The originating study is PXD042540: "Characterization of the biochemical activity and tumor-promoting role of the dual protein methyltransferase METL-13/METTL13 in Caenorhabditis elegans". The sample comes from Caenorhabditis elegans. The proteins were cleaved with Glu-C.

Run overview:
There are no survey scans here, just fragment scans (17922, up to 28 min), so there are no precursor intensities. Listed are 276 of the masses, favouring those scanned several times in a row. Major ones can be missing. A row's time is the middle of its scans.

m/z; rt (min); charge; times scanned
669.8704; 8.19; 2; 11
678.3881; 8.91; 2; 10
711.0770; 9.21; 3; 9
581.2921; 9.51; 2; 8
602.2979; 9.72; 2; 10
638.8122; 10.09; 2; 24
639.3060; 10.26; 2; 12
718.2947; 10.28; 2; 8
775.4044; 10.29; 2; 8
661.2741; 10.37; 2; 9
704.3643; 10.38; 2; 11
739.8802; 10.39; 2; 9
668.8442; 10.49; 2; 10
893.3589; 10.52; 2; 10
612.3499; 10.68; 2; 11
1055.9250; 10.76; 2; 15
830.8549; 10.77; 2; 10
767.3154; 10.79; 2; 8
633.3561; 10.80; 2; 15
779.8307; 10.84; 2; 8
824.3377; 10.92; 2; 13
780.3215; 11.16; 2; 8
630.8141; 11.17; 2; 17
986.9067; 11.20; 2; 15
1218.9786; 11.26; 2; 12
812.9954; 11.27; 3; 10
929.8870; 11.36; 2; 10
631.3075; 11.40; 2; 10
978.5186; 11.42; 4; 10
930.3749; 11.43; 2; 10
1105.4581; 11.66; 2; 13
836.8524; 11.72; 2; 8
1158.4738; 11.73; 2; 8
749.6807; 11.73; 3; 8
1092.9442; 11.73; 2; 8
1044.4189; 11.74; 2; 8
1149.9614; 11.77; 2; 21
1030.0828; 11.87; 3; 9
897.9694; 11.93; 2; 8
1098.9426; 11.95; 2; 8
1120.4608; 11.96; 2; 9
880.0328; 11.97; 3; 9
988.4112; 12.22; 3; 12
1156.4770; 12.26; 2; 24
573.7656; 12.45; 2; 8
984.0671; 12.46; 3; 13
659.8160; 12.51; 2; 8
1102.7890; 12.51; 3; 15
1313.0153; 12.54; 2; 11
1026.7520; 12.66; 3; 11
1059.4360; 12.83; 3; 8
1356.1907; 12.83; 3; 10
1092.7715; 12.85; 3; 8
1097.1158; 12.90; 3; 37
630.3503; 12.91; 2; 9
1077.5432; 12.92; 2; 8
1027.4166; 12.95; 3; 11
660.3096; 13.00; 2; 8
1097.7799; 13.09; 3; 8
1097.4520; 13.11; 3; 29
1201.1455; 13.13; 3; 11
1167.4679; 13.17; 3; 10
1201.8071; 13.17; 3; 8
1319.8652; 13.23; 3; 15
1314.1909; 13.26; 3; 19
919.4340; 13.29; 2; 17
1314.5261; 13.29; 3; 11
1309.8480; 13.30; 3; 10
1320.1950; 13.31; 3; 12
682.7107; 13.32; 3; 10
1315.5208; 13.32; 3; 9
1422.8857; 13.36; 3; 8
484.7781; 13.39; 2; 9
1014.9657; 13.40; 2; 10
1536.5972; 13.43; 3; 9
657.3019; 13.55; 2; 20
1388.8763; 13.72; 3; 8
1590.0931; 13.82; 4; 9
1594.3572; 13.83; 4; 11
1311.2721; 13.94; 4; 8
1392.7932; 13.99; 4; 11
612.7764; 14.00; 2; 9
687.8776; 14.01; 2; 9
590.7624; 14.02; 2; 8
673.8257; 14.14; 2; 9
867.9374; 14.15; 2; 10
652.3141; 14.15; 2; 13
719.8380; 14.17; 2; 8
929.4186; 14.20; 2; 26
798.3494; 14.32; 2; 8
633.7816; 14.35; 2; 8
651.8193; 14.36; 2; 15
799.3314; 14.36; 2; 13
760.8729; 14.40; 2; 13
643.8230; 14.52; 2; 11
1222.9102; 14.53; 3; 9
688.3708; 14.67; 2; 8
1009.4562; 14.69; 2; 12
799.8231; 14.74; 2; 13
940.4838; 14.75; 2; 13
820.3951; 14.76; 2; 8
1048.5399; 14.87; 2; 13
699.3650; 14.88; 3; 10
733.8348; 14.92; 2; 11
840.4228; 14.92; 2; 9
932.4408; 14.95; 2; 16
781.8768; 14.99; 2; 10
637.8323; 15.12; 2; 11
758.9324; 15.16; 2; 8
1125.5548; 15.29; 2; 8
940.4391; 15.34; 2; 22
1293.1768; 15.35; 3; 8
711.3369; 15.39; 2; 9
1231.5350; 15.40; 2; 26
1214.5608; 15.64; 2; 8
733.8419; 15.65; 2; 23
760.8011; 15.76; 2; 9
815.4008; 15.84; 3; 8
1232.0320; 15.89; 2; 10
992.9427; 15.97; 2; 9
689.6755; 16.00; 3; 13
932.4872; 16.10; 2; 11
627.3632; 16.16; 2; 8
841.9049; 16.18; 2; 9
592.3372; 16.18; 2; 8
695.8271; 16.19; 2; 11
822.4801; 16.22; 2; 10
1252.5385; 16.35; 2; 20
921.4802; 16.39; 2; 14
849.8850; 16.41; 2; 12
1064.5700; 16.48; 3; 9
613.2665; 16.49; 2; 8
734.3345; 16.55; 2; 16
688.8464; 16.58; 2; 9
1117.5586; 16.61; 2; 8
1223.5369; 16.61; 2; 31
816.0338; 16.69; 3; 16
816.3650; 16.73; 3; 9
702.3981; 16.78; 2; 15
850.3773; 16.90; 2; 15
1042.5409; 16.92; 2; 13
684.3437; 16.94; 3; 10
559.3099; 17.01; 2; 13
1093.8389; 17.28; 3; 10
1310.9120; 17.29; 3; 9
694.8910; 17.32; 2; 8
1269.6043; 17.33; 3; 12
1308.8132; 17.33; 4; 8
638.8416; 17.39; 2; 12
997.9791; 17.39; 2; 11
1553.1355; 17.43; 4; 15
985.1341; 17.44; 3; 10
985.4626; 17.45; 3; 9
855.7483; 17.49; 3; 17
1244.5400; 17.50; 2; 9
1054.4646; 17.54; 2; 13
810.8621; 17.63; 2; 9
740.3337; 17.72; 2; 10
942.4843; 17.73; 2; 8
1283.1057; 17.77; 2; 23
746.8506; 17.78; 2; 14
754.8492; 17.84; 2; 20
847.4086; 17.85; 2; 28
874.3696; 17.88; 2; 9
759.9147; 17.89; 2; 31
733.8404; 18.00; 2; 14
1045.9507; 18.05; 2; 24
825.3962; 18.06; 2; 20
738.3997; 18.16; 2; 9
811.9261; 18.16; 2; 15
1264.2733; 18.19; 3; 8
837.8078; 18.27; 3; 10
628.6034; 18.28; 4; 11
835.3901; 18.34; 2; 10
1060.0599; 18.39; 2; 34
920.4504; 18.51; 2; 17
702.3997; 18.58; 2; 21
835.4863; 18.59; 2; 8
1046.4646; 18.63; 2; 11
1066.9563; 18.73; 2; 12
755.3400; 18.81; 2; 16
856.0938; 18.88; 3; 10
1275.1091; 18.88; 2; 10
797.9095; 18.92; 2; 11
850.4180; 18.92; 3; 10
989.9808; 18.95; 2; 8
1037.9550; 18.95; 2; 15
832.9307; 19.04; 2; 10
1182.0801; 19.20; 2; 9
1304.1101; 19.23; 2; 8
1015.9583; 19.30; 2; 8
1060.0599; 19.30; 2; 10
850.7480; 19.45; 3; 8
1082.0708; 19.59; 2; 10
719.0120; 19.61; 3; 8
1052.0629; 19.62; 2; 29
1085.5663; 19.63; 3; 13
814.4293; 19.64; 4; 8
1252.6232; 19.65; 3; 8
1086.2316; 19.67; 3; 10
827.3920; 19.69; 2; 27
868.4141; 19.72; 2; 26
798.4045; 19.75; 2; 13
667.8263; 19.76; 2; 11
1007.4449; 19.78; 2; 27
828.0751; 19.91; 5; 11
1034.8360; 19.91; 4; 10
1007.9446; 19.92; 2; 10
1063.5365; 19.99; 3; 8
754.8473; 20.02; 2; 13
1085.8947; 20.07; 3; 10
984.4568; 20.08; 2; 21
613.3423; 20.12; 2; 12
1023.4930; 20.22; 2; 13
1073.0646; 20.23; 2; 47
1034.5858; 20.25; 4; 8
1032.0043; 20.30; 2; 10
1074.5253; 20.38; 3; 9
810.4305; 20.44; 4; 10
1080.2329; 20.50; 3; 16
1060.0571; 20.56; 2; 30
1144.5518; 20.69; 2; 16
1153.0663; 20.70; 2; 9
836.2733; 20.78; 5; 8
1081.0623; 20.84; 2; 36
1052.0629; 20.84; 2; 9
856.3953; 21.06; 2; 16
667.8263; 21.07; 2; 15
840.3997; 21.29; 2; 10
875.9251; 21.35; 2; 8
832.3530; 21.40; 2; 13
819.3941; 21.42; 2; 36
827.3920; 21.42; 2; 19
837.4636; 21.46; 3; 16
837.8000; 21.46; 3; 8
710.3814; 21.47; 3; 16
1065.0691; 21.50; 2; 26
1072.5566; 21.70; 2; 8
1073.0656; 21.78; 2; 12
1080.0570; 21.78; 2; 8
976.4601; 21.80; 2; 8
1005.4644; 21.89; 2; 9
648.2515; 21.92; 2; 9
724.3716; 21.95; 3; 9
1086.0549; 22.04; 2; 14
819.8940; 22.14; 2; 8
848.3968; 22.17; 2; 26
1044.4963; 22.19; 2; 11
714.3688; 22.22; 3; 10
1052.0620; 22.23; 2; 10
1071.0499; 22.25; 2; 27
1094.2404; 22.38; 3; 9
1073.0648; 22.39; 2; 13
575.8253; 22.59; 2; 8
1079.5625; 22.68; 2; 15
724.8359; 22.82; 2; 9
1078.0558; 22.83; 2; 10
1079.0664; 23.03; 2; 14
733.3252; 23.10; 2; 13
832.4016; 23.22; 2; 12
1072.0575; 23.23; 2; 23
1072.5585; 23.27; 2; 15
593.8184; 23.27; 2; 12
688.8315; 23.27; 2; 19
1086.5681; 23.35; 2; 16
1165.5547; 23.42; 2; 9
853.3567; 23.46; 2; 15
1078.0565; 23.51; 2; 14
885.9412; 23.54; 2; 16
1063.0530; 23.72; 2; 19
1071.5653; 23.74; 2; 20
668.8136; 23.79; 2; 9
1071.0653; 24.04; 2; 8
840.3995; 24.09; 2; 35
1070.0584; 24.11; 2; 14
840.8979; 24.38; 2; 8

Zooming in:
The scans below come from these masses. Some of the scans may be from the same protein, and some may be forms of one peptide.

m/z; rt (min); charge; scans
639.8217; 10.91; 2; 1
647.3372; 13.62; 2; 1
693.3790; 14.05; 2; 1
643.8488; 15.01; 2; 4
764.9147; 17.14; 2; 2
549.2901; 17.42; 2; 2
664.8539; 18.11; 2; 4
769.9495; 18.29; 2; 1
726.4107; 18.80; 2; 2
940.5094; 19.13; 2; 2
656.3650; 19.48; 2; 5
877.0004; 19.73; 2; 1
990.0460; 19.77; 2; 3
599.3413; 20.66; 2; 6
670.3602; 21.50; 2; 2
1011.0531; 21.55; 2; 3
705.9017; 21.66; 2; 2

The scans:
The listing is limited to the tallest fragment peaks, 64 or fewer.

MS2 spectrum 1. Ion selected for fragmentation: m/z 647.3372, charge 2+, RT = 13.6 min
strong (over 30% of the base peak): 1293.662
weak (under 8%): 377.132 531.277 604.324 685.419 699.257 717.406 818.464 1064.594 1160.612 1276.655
Sequences that fit:
- NDFVTLKKDVD | fairly confident
Protein: Keratin, type II cytoskeletal 2 epidermal (KRT2, P35908, Homo sapiens) (or a close relative), a common contaminant
Annotation: 604.324 = y5; 717.406 = y6; 818.464 = y7; 1064.594 = y9; 531.277 = b9(2+); 1160.612 = b10; 1293.662 = parent

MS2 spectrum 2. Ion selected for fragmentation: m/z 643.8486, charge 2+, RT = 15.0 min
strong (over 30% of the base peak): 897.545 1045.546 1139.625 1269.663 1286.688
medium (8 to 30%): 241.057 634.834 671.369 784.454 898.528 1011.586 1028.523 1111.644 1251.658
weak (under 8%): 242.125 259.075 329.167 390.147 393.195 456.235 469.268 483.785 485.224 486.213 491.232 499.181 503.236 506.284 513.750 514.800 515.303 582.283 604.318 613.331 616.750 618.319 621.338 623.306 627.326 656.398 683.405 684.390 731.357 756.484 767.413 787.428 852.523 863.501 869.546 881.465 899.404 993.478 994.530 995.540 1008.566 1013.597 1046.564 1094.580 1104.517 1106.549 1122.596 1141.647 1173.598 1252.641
Sequences that fit:
- LQSKVDLLNQE | confident
Protein: Keratin, type II cytoskeletal 2 epidermal (KRT2, P35908, Homo sapiens) (or a close relative), a common contaminant
Annotation: 503.236 = y4; 731.357 = y6; 1045.546 = y9; 1173.598 = y10; 671.369 = b6; 784.454 = b7; 897.545 = b8; 1011.586 = b9; 1139.625 = b10; 486.213 = y4-NH3; 1028.523 = y9-NH3; 1122.596 = b10-NH3; 869.546 = a8; 1111.644 = a10; 634.834 = parent-H2O(2+); 1286.688 = parent

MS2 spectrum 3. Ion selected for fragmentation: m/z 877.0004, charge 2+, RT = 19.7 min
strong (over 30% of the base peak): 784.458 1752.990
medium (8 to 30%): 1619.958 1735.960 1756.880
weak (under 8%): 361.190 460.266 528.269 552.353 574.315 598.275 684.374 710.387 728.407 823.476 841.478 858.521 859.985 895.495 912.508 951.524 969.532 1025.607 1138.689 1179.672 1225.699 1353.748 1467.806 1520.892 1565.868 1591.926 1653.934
Sequences that fit:
- VSVNQSLLQPLNVKVD | confident
Protein: Keratin, type II cytoskeletal 2 epidermal (KRT2, P35908, Homo sapiens) (or a close relative), a common contaminant
Annotation: 574.315 = y5; 784.458 = y7; 912.508 = y8; 1025.607 = y9; 1138.689 = y10; 1225.699 = y11; 1353.748 = y12; 1467.806 = y13; 1653.934 = y15; 528.269 = b5; 728.407 = b7; 841.478 = b8; 969.532 = b9; 1179.672 = b11; 1520.892 = b14; 1619.958 = b15; 895.495 = y8-NH3; 598.275 = b6-NH3; 710.387 = b7-H2O; 823.476 = b8-H2O; 951.524 = b9-H2O; 1752.990 = parent; 552.353 = int PLNVK

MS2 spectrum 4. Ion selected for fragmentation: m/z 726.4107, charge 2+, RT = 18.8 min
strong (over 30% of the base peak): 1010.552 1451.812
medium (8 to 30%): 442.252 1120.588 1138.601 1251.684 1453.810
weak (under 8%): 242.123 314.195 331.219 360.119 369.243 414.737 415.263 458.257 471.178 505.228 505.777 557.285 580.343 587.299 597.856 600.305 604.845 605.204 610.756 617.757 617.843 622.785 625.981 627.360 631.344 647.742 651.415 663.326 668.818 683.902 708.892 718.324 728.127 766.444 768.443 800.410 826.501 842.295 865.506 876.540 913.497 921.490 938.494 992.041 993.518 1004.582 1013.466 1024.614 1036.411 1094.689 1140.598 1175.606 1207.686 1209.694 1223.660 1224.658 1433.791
Sequences that fit:
- SLLQPLNVKVDPE | confident
Protein: Keratin, type II cytoskeletal 2 epidermal (KRT2, P35908, Homo sapiens) (or a close relative), a common contaminant
Annotation: 587.299 = y5; 800.410 = y7; 913.497 = y8; 1010.552 = y9; 505.777 = y9(2+); 1138.601 = y10; 1251.684 = y11; 766.444 = b7; 865.506 = b8; 1207.686 = b11; 993.518 = y9-NH3; 1120.588 = y10-H2O; 617.843 = y11-NH3(2+); 651.415 = int PLNVKV

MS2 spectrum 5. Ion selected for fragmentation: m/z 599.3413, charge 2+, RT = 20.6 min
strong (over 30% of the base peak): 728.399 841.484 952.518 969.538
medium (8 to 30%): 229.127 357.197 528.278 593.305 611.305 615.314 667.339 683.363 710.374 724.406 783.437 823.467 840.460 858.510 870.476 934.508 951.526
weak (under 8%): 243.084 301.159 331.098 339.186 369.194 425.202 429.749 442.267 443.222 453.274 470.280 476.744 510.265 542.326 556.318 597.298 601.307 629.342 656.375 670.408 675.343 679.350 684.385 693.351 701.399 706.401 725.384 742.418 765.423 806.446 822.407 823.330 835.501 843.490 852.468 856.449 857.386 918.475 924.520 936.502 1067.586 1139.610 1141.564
Relative to scan 3, the neutral mass is about 555.32 Da lighter. Recurring here: that scan's b5, b7, b8 and b9.
Sequences that fit:
- VSVNQSLLQPL | confident
Protein: Keratin, type II cytoskeletal 2 epidermal (KRT2, P35908, Homo sapiens) (or a close relative), a common contaminant
Annotation: 670.408 = y6; 528.278 = b5; 615.314 = b6; 728.399 = b7; 841.484 = b8; 969.538 = b9; 453.274 = y4-NH3; 510.265 = b5-H2O; 597.298 = b6-H2O; 710.374 = b7-H2O; 823.467 = b8-H2O; 951.526 = b9-H2O; 952.518 = b9-NH3; 442.267 = int QSLL

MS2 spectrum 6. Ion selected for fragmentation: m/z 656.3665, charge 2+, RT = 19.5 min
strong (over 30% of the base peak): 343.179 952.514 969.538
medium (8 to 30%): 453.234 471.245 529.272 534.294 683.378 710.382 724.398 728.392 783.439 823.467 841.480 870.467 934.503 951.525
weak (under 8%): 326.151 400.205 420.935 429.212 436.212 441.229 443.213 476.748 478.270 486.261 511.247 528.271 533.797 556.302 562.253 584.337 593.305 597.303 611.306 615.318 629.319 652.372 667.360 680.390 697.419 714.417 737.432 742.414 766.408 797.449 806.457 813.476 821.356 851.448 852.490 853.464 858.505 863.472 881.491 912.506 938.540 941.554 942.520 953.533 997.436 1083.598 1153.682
Against scan 5, this peptide measures about 114.05 Da heavier. Recurring here: scan 5's b5, b6, b7, b8 and b9.
Sequences that fit:
- VSVNQSLLQPLN | confident
Protein: Keratin, type II cytoskeletal 2 epidermal (KRT2, P35908, Homo sapiens) (or a close relative), a common contaminant
Annotation: 584.337 = y5; 697.419 = y6; 912.506 = y8; 528.271 = b5; 615.318 = b6; 728.392 = b7; 841.480 = b8; 969.538 = b9; 680.390 = y6-NH3; 511.247 = b5-NH3; 597.303 = b6-H2O; 710.382 = b7-H2O; 823.467 = b8-H2O; 951.525 = b9-H2O; 952.514 = b9-NH3; 813.476 = a8

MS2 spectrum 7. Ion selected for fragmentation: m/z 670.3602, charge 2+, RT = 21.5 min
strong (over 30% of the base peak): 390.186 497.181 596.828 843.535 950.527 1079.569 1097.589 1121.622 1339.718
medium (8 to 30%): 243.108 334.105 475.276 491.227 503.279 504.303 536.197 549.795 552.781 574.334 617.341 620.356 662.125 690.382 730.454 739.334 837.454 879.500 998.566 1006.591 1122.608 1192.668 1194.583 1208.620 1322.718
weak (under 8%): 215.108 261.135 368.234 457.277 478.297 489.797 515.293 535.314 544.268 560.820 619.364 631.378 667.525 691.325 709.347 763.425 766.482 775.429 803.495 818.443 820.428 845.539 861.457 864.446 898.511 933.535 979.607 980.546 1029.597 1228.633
Sequences that fit:
- IEFLKVLYDAE | confident
Protein: Keratin, type II cytoskeletal 2 epidermal (KRT2, P35908, Homo sapiens) (or a close relative), a common contaminant
Annotation: 497.181 = y4; 709.347 = y6; 950.527 = y8; 1097.589 = y9; 503.279 = b4; 631.378 = b5; 730.454 = b6; 843.535 = b7; 1006.591 = b8; 1121.622 = b9; 1192.668 = b10; 596.828 = b10(2+); 691.325 = y6-H2O; 1079.569 = y9-H2O; 1208.620 = y10-H2O; 1339.718 = parent

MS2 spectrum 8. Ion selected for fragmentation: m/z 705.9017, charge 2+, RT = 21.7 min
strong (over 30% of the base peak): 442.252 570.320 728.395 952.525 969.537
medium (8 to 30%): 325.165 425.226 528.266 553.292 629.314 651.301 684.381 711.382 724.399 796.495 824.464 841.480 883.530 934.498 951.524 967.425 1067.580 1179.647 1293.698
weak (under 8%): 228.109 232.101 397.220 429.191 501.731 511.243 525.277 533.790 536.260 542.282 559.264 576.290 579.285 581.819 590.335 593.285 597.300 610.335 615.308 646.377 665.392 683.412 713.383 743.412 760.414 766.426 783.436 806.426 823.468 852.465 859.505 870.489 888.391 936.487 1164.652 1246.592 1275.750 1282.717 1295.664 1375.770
Compared with scan 6, the neutral mass is about 99.07 Da heavier. The peaks in common include scan 6's b6, b7, b8 and b9. Moved by the same mass: scan 6's y5 to 683.412 (y6 here), y6 to 796.495 (y7 here).
Sequences that fit:
- VSVNQSLLQPLNV | confident
Protein: Keratin, type II cytoskeletal 2 epidermal (KRT2, P35908, Homo sapiens) (or a close relative), a common contaminant
Annotation: 570.320 = y5; 683.412 = y6; 796.495 = y7; 883.530 = y8; 615.308 = b6; 728.395 = b7; 841.480 = b8; 969.537 = b9; 1293.698 = b12; 553.292 = y5-NH3; 511.243 = b5-NH3; 597.300 = b6-H2O; 823.468 = b8-H2O; 824.464 = b8-NH3; 951.524 = b9-H2O; 952.525 = b9-NH3

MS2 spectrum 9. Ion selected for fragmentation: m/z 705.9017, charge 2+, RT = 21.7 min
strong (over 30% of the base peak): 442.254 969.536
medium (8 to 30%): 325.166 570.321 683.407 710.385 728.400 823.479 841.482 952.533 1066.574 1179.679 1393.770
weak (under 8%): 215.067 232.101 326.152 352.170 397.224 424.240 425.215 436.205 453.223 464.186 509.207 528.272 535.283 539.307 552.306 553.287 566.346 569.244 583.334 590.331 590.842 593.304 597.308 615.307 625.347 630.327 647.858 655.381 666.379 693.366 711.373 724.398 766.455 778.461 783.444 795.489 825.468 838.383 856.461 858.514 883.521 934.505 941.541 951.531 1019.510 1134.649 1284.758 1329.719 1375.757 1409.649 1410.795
The same precursor as scan 8 and at about the same time. Shared peaks include that scan's b6, b7, b8, b9, y5, y6 and y8.
Sequences that fit:
- VSVNQSLLQPLNV | confident
Protein: Keratin, type II cytoskeletal 2 epidermal (KRT2, P35908, Homo sapiens) (or a close relative), a common contaminant
Annotation: 570.321 = y5; 683.407 = y6; 883.521 = y8; 528.272 = b5; 615.307 = b6; 728.400 = b7; 841.482 = b8; 969.536 = b9; 1066.574 = b10; 1179.679 = b11; 553.287 = y5-NH3; 666.379 = y6-NH3; 597.308 = b6-H2O; 710.385 = b7-H2O; 711.373 = b7-NH3; 823.479 = b8-H2O; 951.531 = b9-H2O; 941.541 = a9; 1410.795 = parent

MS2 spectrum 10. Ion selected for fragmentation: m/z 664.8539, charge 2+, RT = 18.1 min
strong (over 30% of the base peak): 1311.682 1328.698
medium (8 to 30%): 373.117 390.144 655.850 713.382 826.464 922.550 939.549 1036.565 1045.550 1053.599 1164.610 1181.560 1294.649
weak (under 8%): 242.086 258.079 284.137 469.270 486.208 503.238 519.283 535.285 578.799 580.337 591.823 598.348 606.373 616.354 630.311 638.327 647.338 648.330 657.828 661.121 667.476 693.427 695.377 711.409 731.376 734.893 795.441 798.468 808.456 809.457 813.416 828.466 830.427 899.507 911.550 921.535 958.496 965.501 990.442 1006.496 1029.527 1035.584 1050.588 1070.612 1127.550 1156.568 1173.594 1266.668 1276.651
Relative to scan 2, the neutral mass is about 42.01 Da heavier. The peaks in common include scan 2's y4, y9 and y10. Shifted by that mass: that scan's b6 to 713.382, b7 to 826.464, b8 to 939.549, b9 to 1053.599.
Sequences that fit:
- [Acetyl]-LQSKVDLLNQE | fairly confident
Protein: Keratin, type II cytoskeletal 2 epidermal (KRT2, P35908, Homo sapiens) (or a close relative), a common contaminant
Annotation: 503.238 = y4; 830.427 = y7; 1045.550 = y9; 1173.594 = y10; 598.348 = b5; 713.382 = b6; 826.464 = b7; 939.549 = b8; 1053.599 = b9; 1156.568 = y10-NH3; 578.799 = y10-NH3(2+); 580.337 = b5-H2O; 695.377 = b6-H2O; 808.456 = b7-H2O; 921.535 = b8-H2O; 1035.584 = b9-H2O; 1036.565 = b9-NH3; 1164.610 = b10-NH3; 798.468 = a7; 911.550 = a8; 655.850 = parent-H2O(2+); 1328.698 = parent

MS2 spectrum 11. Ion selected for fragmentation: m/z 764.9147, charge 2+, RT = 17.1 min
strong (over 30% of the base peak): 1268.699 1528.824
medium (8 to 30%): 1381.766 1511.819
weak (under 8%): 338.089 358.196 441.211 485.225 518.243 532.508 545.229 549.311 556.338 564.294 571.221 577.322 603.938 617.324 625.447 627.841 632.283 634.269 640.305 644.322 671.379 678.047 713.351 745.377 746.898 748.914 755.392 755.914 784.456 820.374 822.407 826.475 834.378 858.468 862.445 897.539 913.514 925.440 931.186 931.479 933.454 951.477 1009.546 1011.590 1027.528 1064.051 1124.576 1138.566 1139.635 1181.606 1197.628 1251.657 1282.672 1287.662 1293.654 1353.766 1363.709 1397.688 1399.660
Against scan 2, the neutral mass is about 242.13 Da heavier. The peaks in common include that scan's b6, b7, b8, b9 and b10. Moved by the same mass: that scan's y4 to 745.377 (y6 here), y9 to 1287.662 (y11 here).
Sequences that fit:
- LQSKVDLLNQEIE | confident
Protein: Keratin, type II cytoskeletal 2 epidermal (KRT2, P35908, Homo sapiens) (or a close relative), a common contaminant
Annotation: 518.243 = y4; 632.283 = y5; 745.377 = y6; 858.468 = y7; 1287.662 = y11; 556.338 = b5; 671.379 = b6; 784.456 = b7; 897.539 = b8; 1011.590 = b9; 1139.635 = b10; 1268.699 = b11; 1381.766 = b12; 1251.657 = b11-NH3; 1353.766 = a12; 755.914 = parent-H2O(2+); 1528.824 = parent

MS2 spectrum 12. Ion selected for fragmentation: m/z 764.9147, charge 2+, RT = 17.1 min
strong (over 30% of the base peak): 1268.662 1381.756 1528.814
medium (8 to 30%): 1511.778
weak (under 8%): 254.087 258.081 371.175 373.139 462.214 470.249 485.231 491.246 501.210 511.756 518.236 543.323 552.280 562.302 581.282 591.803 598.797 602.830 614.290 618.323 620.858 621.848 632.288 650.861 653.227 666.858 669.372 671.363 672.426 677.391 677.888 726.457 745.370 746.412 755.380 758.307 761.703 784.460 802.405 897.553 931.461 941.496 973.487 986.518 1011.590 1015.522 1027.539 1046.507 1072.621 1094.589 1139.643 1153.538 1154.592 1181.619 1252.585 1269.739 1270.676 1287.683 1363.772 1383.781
Same precursor as scan 11 and at about the same time. Recurring here: that scan's b8, b9, b10, b12, y4, y5, y6 and y11.
Sequences that fit:
- LQSKVDLLNQEIE | confident
Protein: Keratin, type II cytoskeletal 2 epidermal (KRT2, P35908, Homo sapiens) (or a close relative), a common contaminant
Annotation: 518.236 = y4; 632.288 = y5; 745.370 = y6; 973.487 = y8; 1287.683 = y11; 671.363 = b6; 784.460 = b7; 897.553 = b8; 1011.590 = b9; 1139.643 = b10; 1268.662 = b11; 1381.756 = b12; 501.210 = y4-NH3; 614.290 = y5-H2O; 1270.676 = y11-NH3; 1363.772 = b12-H2O; 1528.814 = parent

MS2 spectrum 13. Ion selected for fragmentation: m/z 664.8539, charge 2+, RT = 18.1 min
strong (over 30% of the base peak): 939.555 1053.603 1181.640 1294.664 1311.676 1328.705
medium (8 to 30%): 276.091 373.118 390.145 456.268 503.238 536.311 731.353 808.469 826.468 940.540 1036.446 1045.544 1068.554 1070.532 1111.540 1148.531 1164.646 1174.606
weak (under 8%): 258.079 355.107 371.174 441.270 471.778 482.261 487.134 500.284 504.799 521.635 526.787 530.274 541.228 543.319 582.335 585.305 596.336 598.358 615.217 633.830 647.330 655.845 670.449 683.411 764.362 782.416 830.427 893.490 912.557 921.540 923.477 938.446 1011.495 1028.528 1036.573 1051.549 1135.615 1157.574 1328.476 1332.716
The same precursor as scan 10 and at about the same time. The peaks in common include that scan's b5, b7, b8, b9, y4, y7 and y9.
Sequences that fit:
- [Acetyl]-LQSKVDLLNQE | fairly confident
Protein: Keratin, type II cytoskeletal 2 epidermal (KRT2, P35908, Homo sapiens) (or a close relative), a common contaminant
Annotation: 503.238 = y4; 731.353 = y6; 830.427 = y7; 1045.544 = y9; 598.358 = b5; 826.468 = b7; 939.555 = b8; 1053.603 = b9; 1181.640 = b10; 1028.528 = y9-NH3; 482.261 = b4-NH3; 808.469 = b7-H2O; 921.540 = b8-H2O; 1036.573 = b9-NH3; 1164.646 = b10-NH3; 582.335 = b10-H2O(2+); 655.845 = parent-H2O(2+); 1328.705 = parent; 441.270 = int VDLL

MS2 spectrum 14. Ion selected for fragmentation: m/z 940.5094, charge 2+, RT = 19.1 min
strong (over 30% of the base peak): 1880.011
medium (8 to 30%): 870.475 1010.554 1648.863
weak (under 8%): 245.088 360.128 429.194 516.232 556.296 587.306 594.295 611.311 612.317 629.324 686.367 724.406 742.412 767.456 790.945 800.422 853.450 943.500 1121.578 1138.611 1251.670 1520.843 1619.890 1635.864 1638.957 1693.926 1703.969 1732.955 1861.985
Compared with scan 4, the neutral mass is about 428.20 Da heavier. The peaks in common include scan 4's y5, y7, y9, y10 and y11.
Sequences that fit:
- SVNQSLLQPLNVKVDPE | confident
Protein: Keratin, type II cytoskeletal 2 epidermal (KRT2, P35908, Homo sapiens) (or a close relative), a common contaminant
Annotation: 587.306 = y5; 686.367 = y6; 800.422 = y7; 1010.554 = y9; 1138.611 = y10; 1251.670 = y11; 1693.926 = y15; 516.232 = b5; 629.324 = b6; 742.412 = b7; 870.475 = b8; 1732.955 = b16; 1121.578 = y10-NH3; 611.311 = b6-H2O; 724.406 = b7-H2O; 853.450 = b8-NH3; 1880.011 = parent

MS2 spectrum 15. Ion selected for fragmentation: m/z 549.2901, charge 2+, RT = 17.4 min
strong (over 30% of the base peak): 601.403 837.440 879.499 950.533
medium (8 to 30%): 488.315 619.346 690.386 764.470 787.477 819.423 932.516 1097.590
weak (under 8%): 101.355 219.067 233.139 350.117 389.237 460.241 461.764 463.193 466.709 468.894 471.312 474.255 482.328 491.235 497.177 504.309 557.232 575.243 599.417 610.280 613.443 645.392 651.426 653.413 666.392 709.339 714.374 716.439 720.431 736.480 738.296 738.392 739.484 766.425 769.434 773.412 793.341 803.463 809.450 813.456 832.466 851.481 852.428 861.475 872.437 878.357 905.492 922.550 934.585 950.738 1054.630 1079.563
Relative to scan 7, this peptide measures about 242.14 Da lighter. Recurring here: that scan's y6. Moved by the same mass: scan 7's b6 to 488.315 (b4 here), b7 to 601.403 (b5 here), b9 to 879.499 (b7 here), b10 to 950.533 (b8 here).
Sequences that fit:
- FLKVLYDAE | fairly confident
Protein: Keratin, type II cytoskeletal 2 epidermal (KRT2, P35908, Homo sapiens) (or a close relative), a common contaminant
Annotation: 610.280 = y5; 709.339 = y6; 837.440 = y7; 488.315 = b4; 601.403 = b5; 764.470 = b6; 879.499 = b7; 950.533 = b8; 819.423 = y7-H2O; 861.475 = b7-H2O; 932.516 = b8-H2O; 736.480 = a6; 1097.590 = parent

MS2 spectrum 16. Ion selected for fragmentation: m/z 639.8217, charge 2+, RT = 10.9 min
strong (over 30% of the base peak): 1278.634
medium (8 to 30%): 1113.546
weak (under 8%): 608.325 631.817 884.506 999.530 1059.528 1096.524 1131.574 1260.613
Sequences that fit:
- INKRTAAENDF | tentative
Protein: Keratin, type II cytoskeletal 2 epidermal (KRT2, P35908, Homo sapiens) (or a close relative), a common contaminant, if the peptide is right
Annotation: 884.506 = b8; 1113.546 = b10; 1096.524 = b10-NH3

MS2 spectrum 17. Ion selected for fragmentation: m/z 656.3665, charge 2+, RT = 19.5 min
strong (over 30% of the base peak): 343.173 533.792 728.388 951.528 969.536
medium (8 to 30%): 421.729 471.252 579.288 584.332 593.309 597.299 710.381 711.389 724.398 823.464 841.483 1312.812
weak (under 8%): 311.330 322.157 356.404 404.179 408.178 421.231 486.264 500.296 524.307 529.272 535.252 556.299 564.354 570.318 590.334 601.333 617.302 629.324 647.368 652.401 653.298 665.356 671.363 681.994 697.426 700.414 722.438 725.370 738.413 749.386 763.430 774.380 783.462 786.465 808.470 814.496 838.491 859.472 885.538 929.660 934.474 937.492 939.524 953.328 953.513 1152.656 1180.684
Same precursor as scan 6 and at about the same time. Recurring here: that scan's b7, b8, b9, y5 and y6.
Sequences that fit:
- VSVNQSLLQPLN | fairly confident
Protein: Keratin, type II cytoskeletal 2 epidermal (KRT2, P35908, Homo sapiens) (or a close relative), a common contaminant
Annotation: 471.252 = y4; 584.332 = y5; 697.426 = y6; 728.388 = b7; 841.483 = b8; 969.536 = b9; 597.299 = b6-H2O; 710.381 = b7-H2O; 823.464 = b8-H2O; 951.528 = b9-H2O; 647.368 = parent-H2O(2+)

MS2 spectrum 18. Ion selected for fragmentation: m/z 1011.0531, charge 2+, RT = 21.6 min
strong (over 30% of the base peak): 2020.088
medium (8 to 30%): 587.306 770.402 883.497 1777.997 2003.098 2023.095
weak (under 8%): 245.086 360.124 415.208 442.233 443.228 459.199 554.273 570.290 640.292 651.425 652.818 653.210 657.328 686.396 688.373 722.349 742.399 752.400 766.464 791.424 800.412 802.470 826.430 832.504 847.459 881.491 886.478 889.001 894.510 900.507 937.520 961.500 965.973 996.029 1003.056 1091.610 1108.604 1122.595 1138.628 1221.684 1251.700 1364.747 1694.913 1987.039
Relative to scan 14, the neutral mass is about 141.09 Da heavier. Shared peaks include scan 14's y5, y7 and y10. Moved by the same mass: scan 14's b5 to 657.328 (b6 here), b6 to 770.402 (b7 here), b7 to 883.497 (b8 here).
Sequences that fit:
- [Acetyl]-VSVNQSLLQPLNVKVDPE | fairly confident
Protein: Keratin, type II cytoskeletal 2 epidermal (KRT2, P35908, Homo sapiens) (or a close relative), a common contaminant
Annotation: 587.306 = y5; 800.412 = y7; 1138.628 = y10; 1251.700 = y11; 847.459 = y15(2+); 442.233 = b4; 570.290 = b5; 657.328 = b6; 770.402 = b7; 883.497 = b8; 1108.604 = b10; 1221.684 = b11; 889.001 = b16(2+); 937.520 = b17(2+); 640.292 = b6-NH3; 752.400 = b7-H2O; 443.228 = int NQSL; 651.425 = int PLNVKV

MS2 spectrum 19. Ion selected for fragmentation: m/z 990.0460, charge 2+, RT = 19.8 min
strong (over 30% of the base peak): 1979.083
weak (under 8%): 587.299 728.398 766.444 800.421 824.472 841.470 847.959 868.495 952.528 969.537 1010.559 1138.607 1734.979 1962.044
Compared with scan 18, the neutral mass is about 42.01 Da lighter. The peaks in common include scan 18's y5, y7 and y10. Moved by the same mass: that scan's b7 to 728.398, b8 to 841.470.
Sequences that fit:
- VSVNQSLLQPLNVKVDPE | fairly confident
Protein: Keratin, type II cytoskeletal 2 epidermal (KRT2, P35908, Homo sapiens) (or a close relative), a common contaminant
Annotation: 587.299 = y5; 800.421 = y7; 1010.559 = y9; 1138.607 = y10; 728.398 = b7; 841.470 = b8; 969.537 = b9; 1734.979 = b16; 952.528 = b9-NH3; 1979.083 = parent

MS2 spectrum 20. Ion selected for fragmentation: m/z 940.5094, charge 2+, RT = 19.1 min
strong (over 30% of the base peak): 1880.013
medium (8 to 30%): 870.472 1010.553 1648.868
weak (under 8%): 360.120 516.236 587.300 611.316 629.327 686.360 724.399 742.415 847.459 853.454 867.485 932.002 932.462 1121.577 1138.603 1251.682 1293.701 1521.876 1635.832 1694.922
The same precursor as scan 14 and at about the same time. Shared peaks include scan 14's b6, b7, b8, y5, y6, y9, y10 and y11.
Sequences that fit:
- SVNQSLLQPLNVKVDPE | fairly confident
Protein: Keratin, type II cytoskeletal 2 epidermal (KRT2, P35908, Homo sapiens) (or a close relative), a common contaminant
Annotation: 587.300 = y5; 686.360 = y6; 1010.553 = y9; 1138.603 = y10; 1251.682 = y11; 847.459 = y15(2+); 516.236 = b5; 629.327 = b6; 742.415 = b7; 870.472 = b8; 1293.701 = b12; 1121.577 = y10-NH3; 611.316 = b6-H2O; 724.399 = b7-H2O; 853.454 = b8-NH3; 932.002 = parent-NH3(2+); 1880.013 = parent

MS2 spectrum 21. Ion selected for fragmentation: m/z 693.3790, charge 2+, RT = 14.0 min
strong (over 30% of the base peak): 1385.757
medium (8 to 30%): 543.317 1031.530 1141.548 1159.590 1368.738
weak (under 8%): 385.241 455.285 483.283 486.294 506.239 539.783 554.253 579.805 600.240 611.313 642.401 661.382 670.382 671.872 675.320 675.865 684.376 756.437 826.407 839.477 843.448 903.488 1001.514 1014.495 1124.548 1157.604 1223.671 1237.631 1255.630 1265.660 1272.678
Sequences that fit:
- LLQQM[Oxidation]NVGTRPI | confident
Protein: Keratin, type II cytoskeletal 2 epidermal (KRT2, P35908, Homo sapiens) (or a close relative), a common contaminant
Annotation: 486.294 = y4; 543.317 = y5; 642.401 = y6; 756.437 = y7; 903.488 = y8; 1031.530 = y9; 1159.590 = y10; 1272.678 = y11; 483.283 = b4; 843.448 = b7; 1001.514 = b9; 1157.604 = b10; 839.477 = y8-CH4SO; 1014.495 = y9-NH3; 1255.630 = y11-NH3; 826.407 = b7-NH3; 1237.631 = b11-NH3; 661.382 = parent-CH4SO(2+); 684.376 = parent-H2O(2+); 1385.757 = parent

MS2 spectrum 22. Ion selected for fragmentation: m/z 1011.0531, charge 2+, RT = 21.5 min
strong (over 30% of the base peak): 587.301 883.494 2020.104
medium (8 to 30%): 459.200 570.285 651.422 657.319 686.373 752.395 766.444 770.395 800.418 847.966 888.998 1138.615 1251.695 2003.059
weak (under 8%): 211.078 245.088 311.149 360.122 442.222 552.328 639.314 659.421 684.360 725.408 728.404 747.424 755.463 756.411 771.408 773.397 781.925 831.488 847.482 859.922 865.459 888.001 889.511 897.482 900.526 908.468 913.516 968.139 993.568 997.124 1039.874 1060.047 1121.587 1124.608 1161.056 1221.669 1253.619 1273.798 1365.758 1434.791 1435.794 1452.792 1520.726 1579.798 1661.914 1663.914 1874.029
Same precursor as scan 18 and at about the same time. Shared peaks include scan 18's b7, b8, b11, b16(2+), y5, y7, y10 and y11.
Sequences that fit:
- [Acetyl]-VSVNQSLLQPLNVKVDPE | fairly confident
Protein: Keratin, type II cytoskeletal 2 epidermal (KRT2, P35908, Homo sapiens) (or a close relative), a common contaminant
Annotation: 459.200 = y4; 587.301 = y5; 686.373 = y6; 800.418 = y7; 913.516 = y8; 1138.615 = y10; 1251.695 = y11; 442.222 = b4; 570.285 = b5; 657.319 = b6; 770.395 = b7; 883.494 = b8; 1221.669 = b11; 1434.791 = b13; 831.488 = b15(2+); 888.998 = b16(2+); 1874.029 = b17; 1121.587 = y10-NH3; 781.925 = y14-NH3(2+); 888.001 = y16-H2O(2+); 639.314 = b6-H2O; 752.395 = b7-H2O; 651.422 = int PLNVKV; 1435.794 = b13 M+1

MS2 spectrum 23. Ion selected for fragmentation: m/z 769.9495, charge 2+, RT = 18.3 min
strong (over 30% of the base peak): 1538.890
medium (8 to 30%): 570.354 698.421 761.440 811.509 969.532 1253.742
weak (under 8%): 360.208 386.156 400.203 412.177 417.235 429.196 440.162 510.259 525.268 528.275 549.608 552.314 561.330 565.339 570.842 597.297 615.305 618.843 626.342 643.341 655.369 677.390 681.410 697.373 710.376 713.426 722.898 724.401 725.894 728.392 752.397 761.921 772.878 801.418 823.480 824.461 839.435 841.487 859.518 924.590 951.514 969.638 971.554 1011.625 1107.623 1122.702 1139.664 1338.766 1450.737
Against scan 8, this peptide measures about 128.10 Da heavier. Shared peaks include scan 8's b6, b7, b8 and b9. Moved by the same mass: scan 8's y5 to 698.421 (y6 here), y6 to 811.509 (y7 here), y7 to 924.590 (y8 here), y8 to 1011.625 (y9 here).
Sequences that fit:
- VSVNQSLLQPLNVK | confident
Protein: Keratin, type II cytoskeletal 2 epidermal (KRT2, P35908, Homo sapiens) (or a close relative), a common contaminant
Annotation: 570.354 = y5; 698.421 = y6; 811.509 = y7; 924.590 = y8; 1011.625 = y9; 1139.664 = y10; 1253.742 = y11; 528.275 = b5; 615.305 = b6; 728.392 = b7; 841.487 = b8; 969.532 = b9; 561.330 = y10-H2O(2+); 618.843 = y11-NH3(2+); 510.259 = b5-H2O; 597.297 = b6-H2O; 710.376 = b7-H2O; 823.480 = b8-H2O; 824.461 = b8-NH3; 951.514 = b9-H2O; 761.440 = parent-NH3(2+); 1538.890 = parent

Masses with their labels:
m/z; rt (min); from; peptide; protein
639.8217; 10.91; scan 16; INKRTAAENDF (uncertain); KRT2 of Homo sapiens (or a close relative), a contaminant, if the peptide is right
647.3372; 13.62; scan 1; NDFVTLKKDVD; KRT2 of Homo sapiens (or a close relative), a contaminant
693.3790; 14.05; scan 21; LLQQM[Oxidation]NVGTRPI; KRT2 of Homo sapiens (or a close relative), a contaminant
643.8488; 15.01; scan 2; LQSKVDLLNQE; KRT2 of Homo sapiens (or a close relative), a contaminant
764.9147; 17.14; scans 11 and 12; LQSKVDLLNQEIE; KRT2 of Homo sapiens (or a close relative), a contaminant
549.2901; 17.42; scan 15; FLKVLYDAE; KRT2 of Homo sapiens (or a close relative), a contaminant
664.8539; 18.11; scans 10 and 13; [Acetyl]-LQSKVDLLNQE; KRT2 of Homo sapiens (or a close relative), a contaminant
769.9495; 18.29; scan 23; VSVNQSLLQPLNVK; KRT2 of Homo sapiens (or a close relative), a contaminant
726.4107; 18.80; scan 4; SLLQPLNVKVDPE; KRT2 of Homo sapiens (or a close relative), a contaminant
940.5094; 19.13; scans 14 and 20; SVNQSLLQPLNVKVDPE; KRT2 of Homo sapiens (or a close relative), a contaminant
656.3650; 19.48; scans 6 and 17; VSVNQSLLQPLN; KRT2 of Homo sapiens (or a close relative), a contaminant
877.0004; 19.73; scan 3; VSVNQSLLQPLNVKVD; KRT2 of Homo sapiens (or a close relative), a contaminant
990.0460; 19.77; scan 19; VSVNQSLLQPLNVKVDPE; KRT2 of Homo sapiens (or a close relative), a contaminant
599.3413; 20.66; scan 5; VSVNQSLLQPL; KRT2 of Homo sapiens (or a close relative), a contaminant
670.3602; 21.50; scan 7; IEFLKVLYDAE; KRT2 of Homo sapiens (or a close relative), a contaminant
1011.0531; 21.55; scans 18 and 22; [Acetyl]-VSVNQSLLQPLNVKVDPE; KRT2 of Homo sapiens (or a close relative), a contaminant
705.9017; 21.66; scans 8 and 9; VSVNQSLLQPLNV; KRT2 of Homo sapiens (or a close relative), a contaminant

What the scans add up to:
- Scans 1, 2, 3, 4, 5, 6, 7, 8, 9, 10, 11, 12, 13, 14, 15, 17, 18, 19, 20, 21, 22 and 23: 14 peptides of Keratin, type II cytoskeletal 2 epidermal (KRT2, P35908, Homo sapiens), a common contaminant. These scans cover residues 153-170, 212-223, 280-290 and 299-320 of its 639 residues. Scan 16 may belong here too.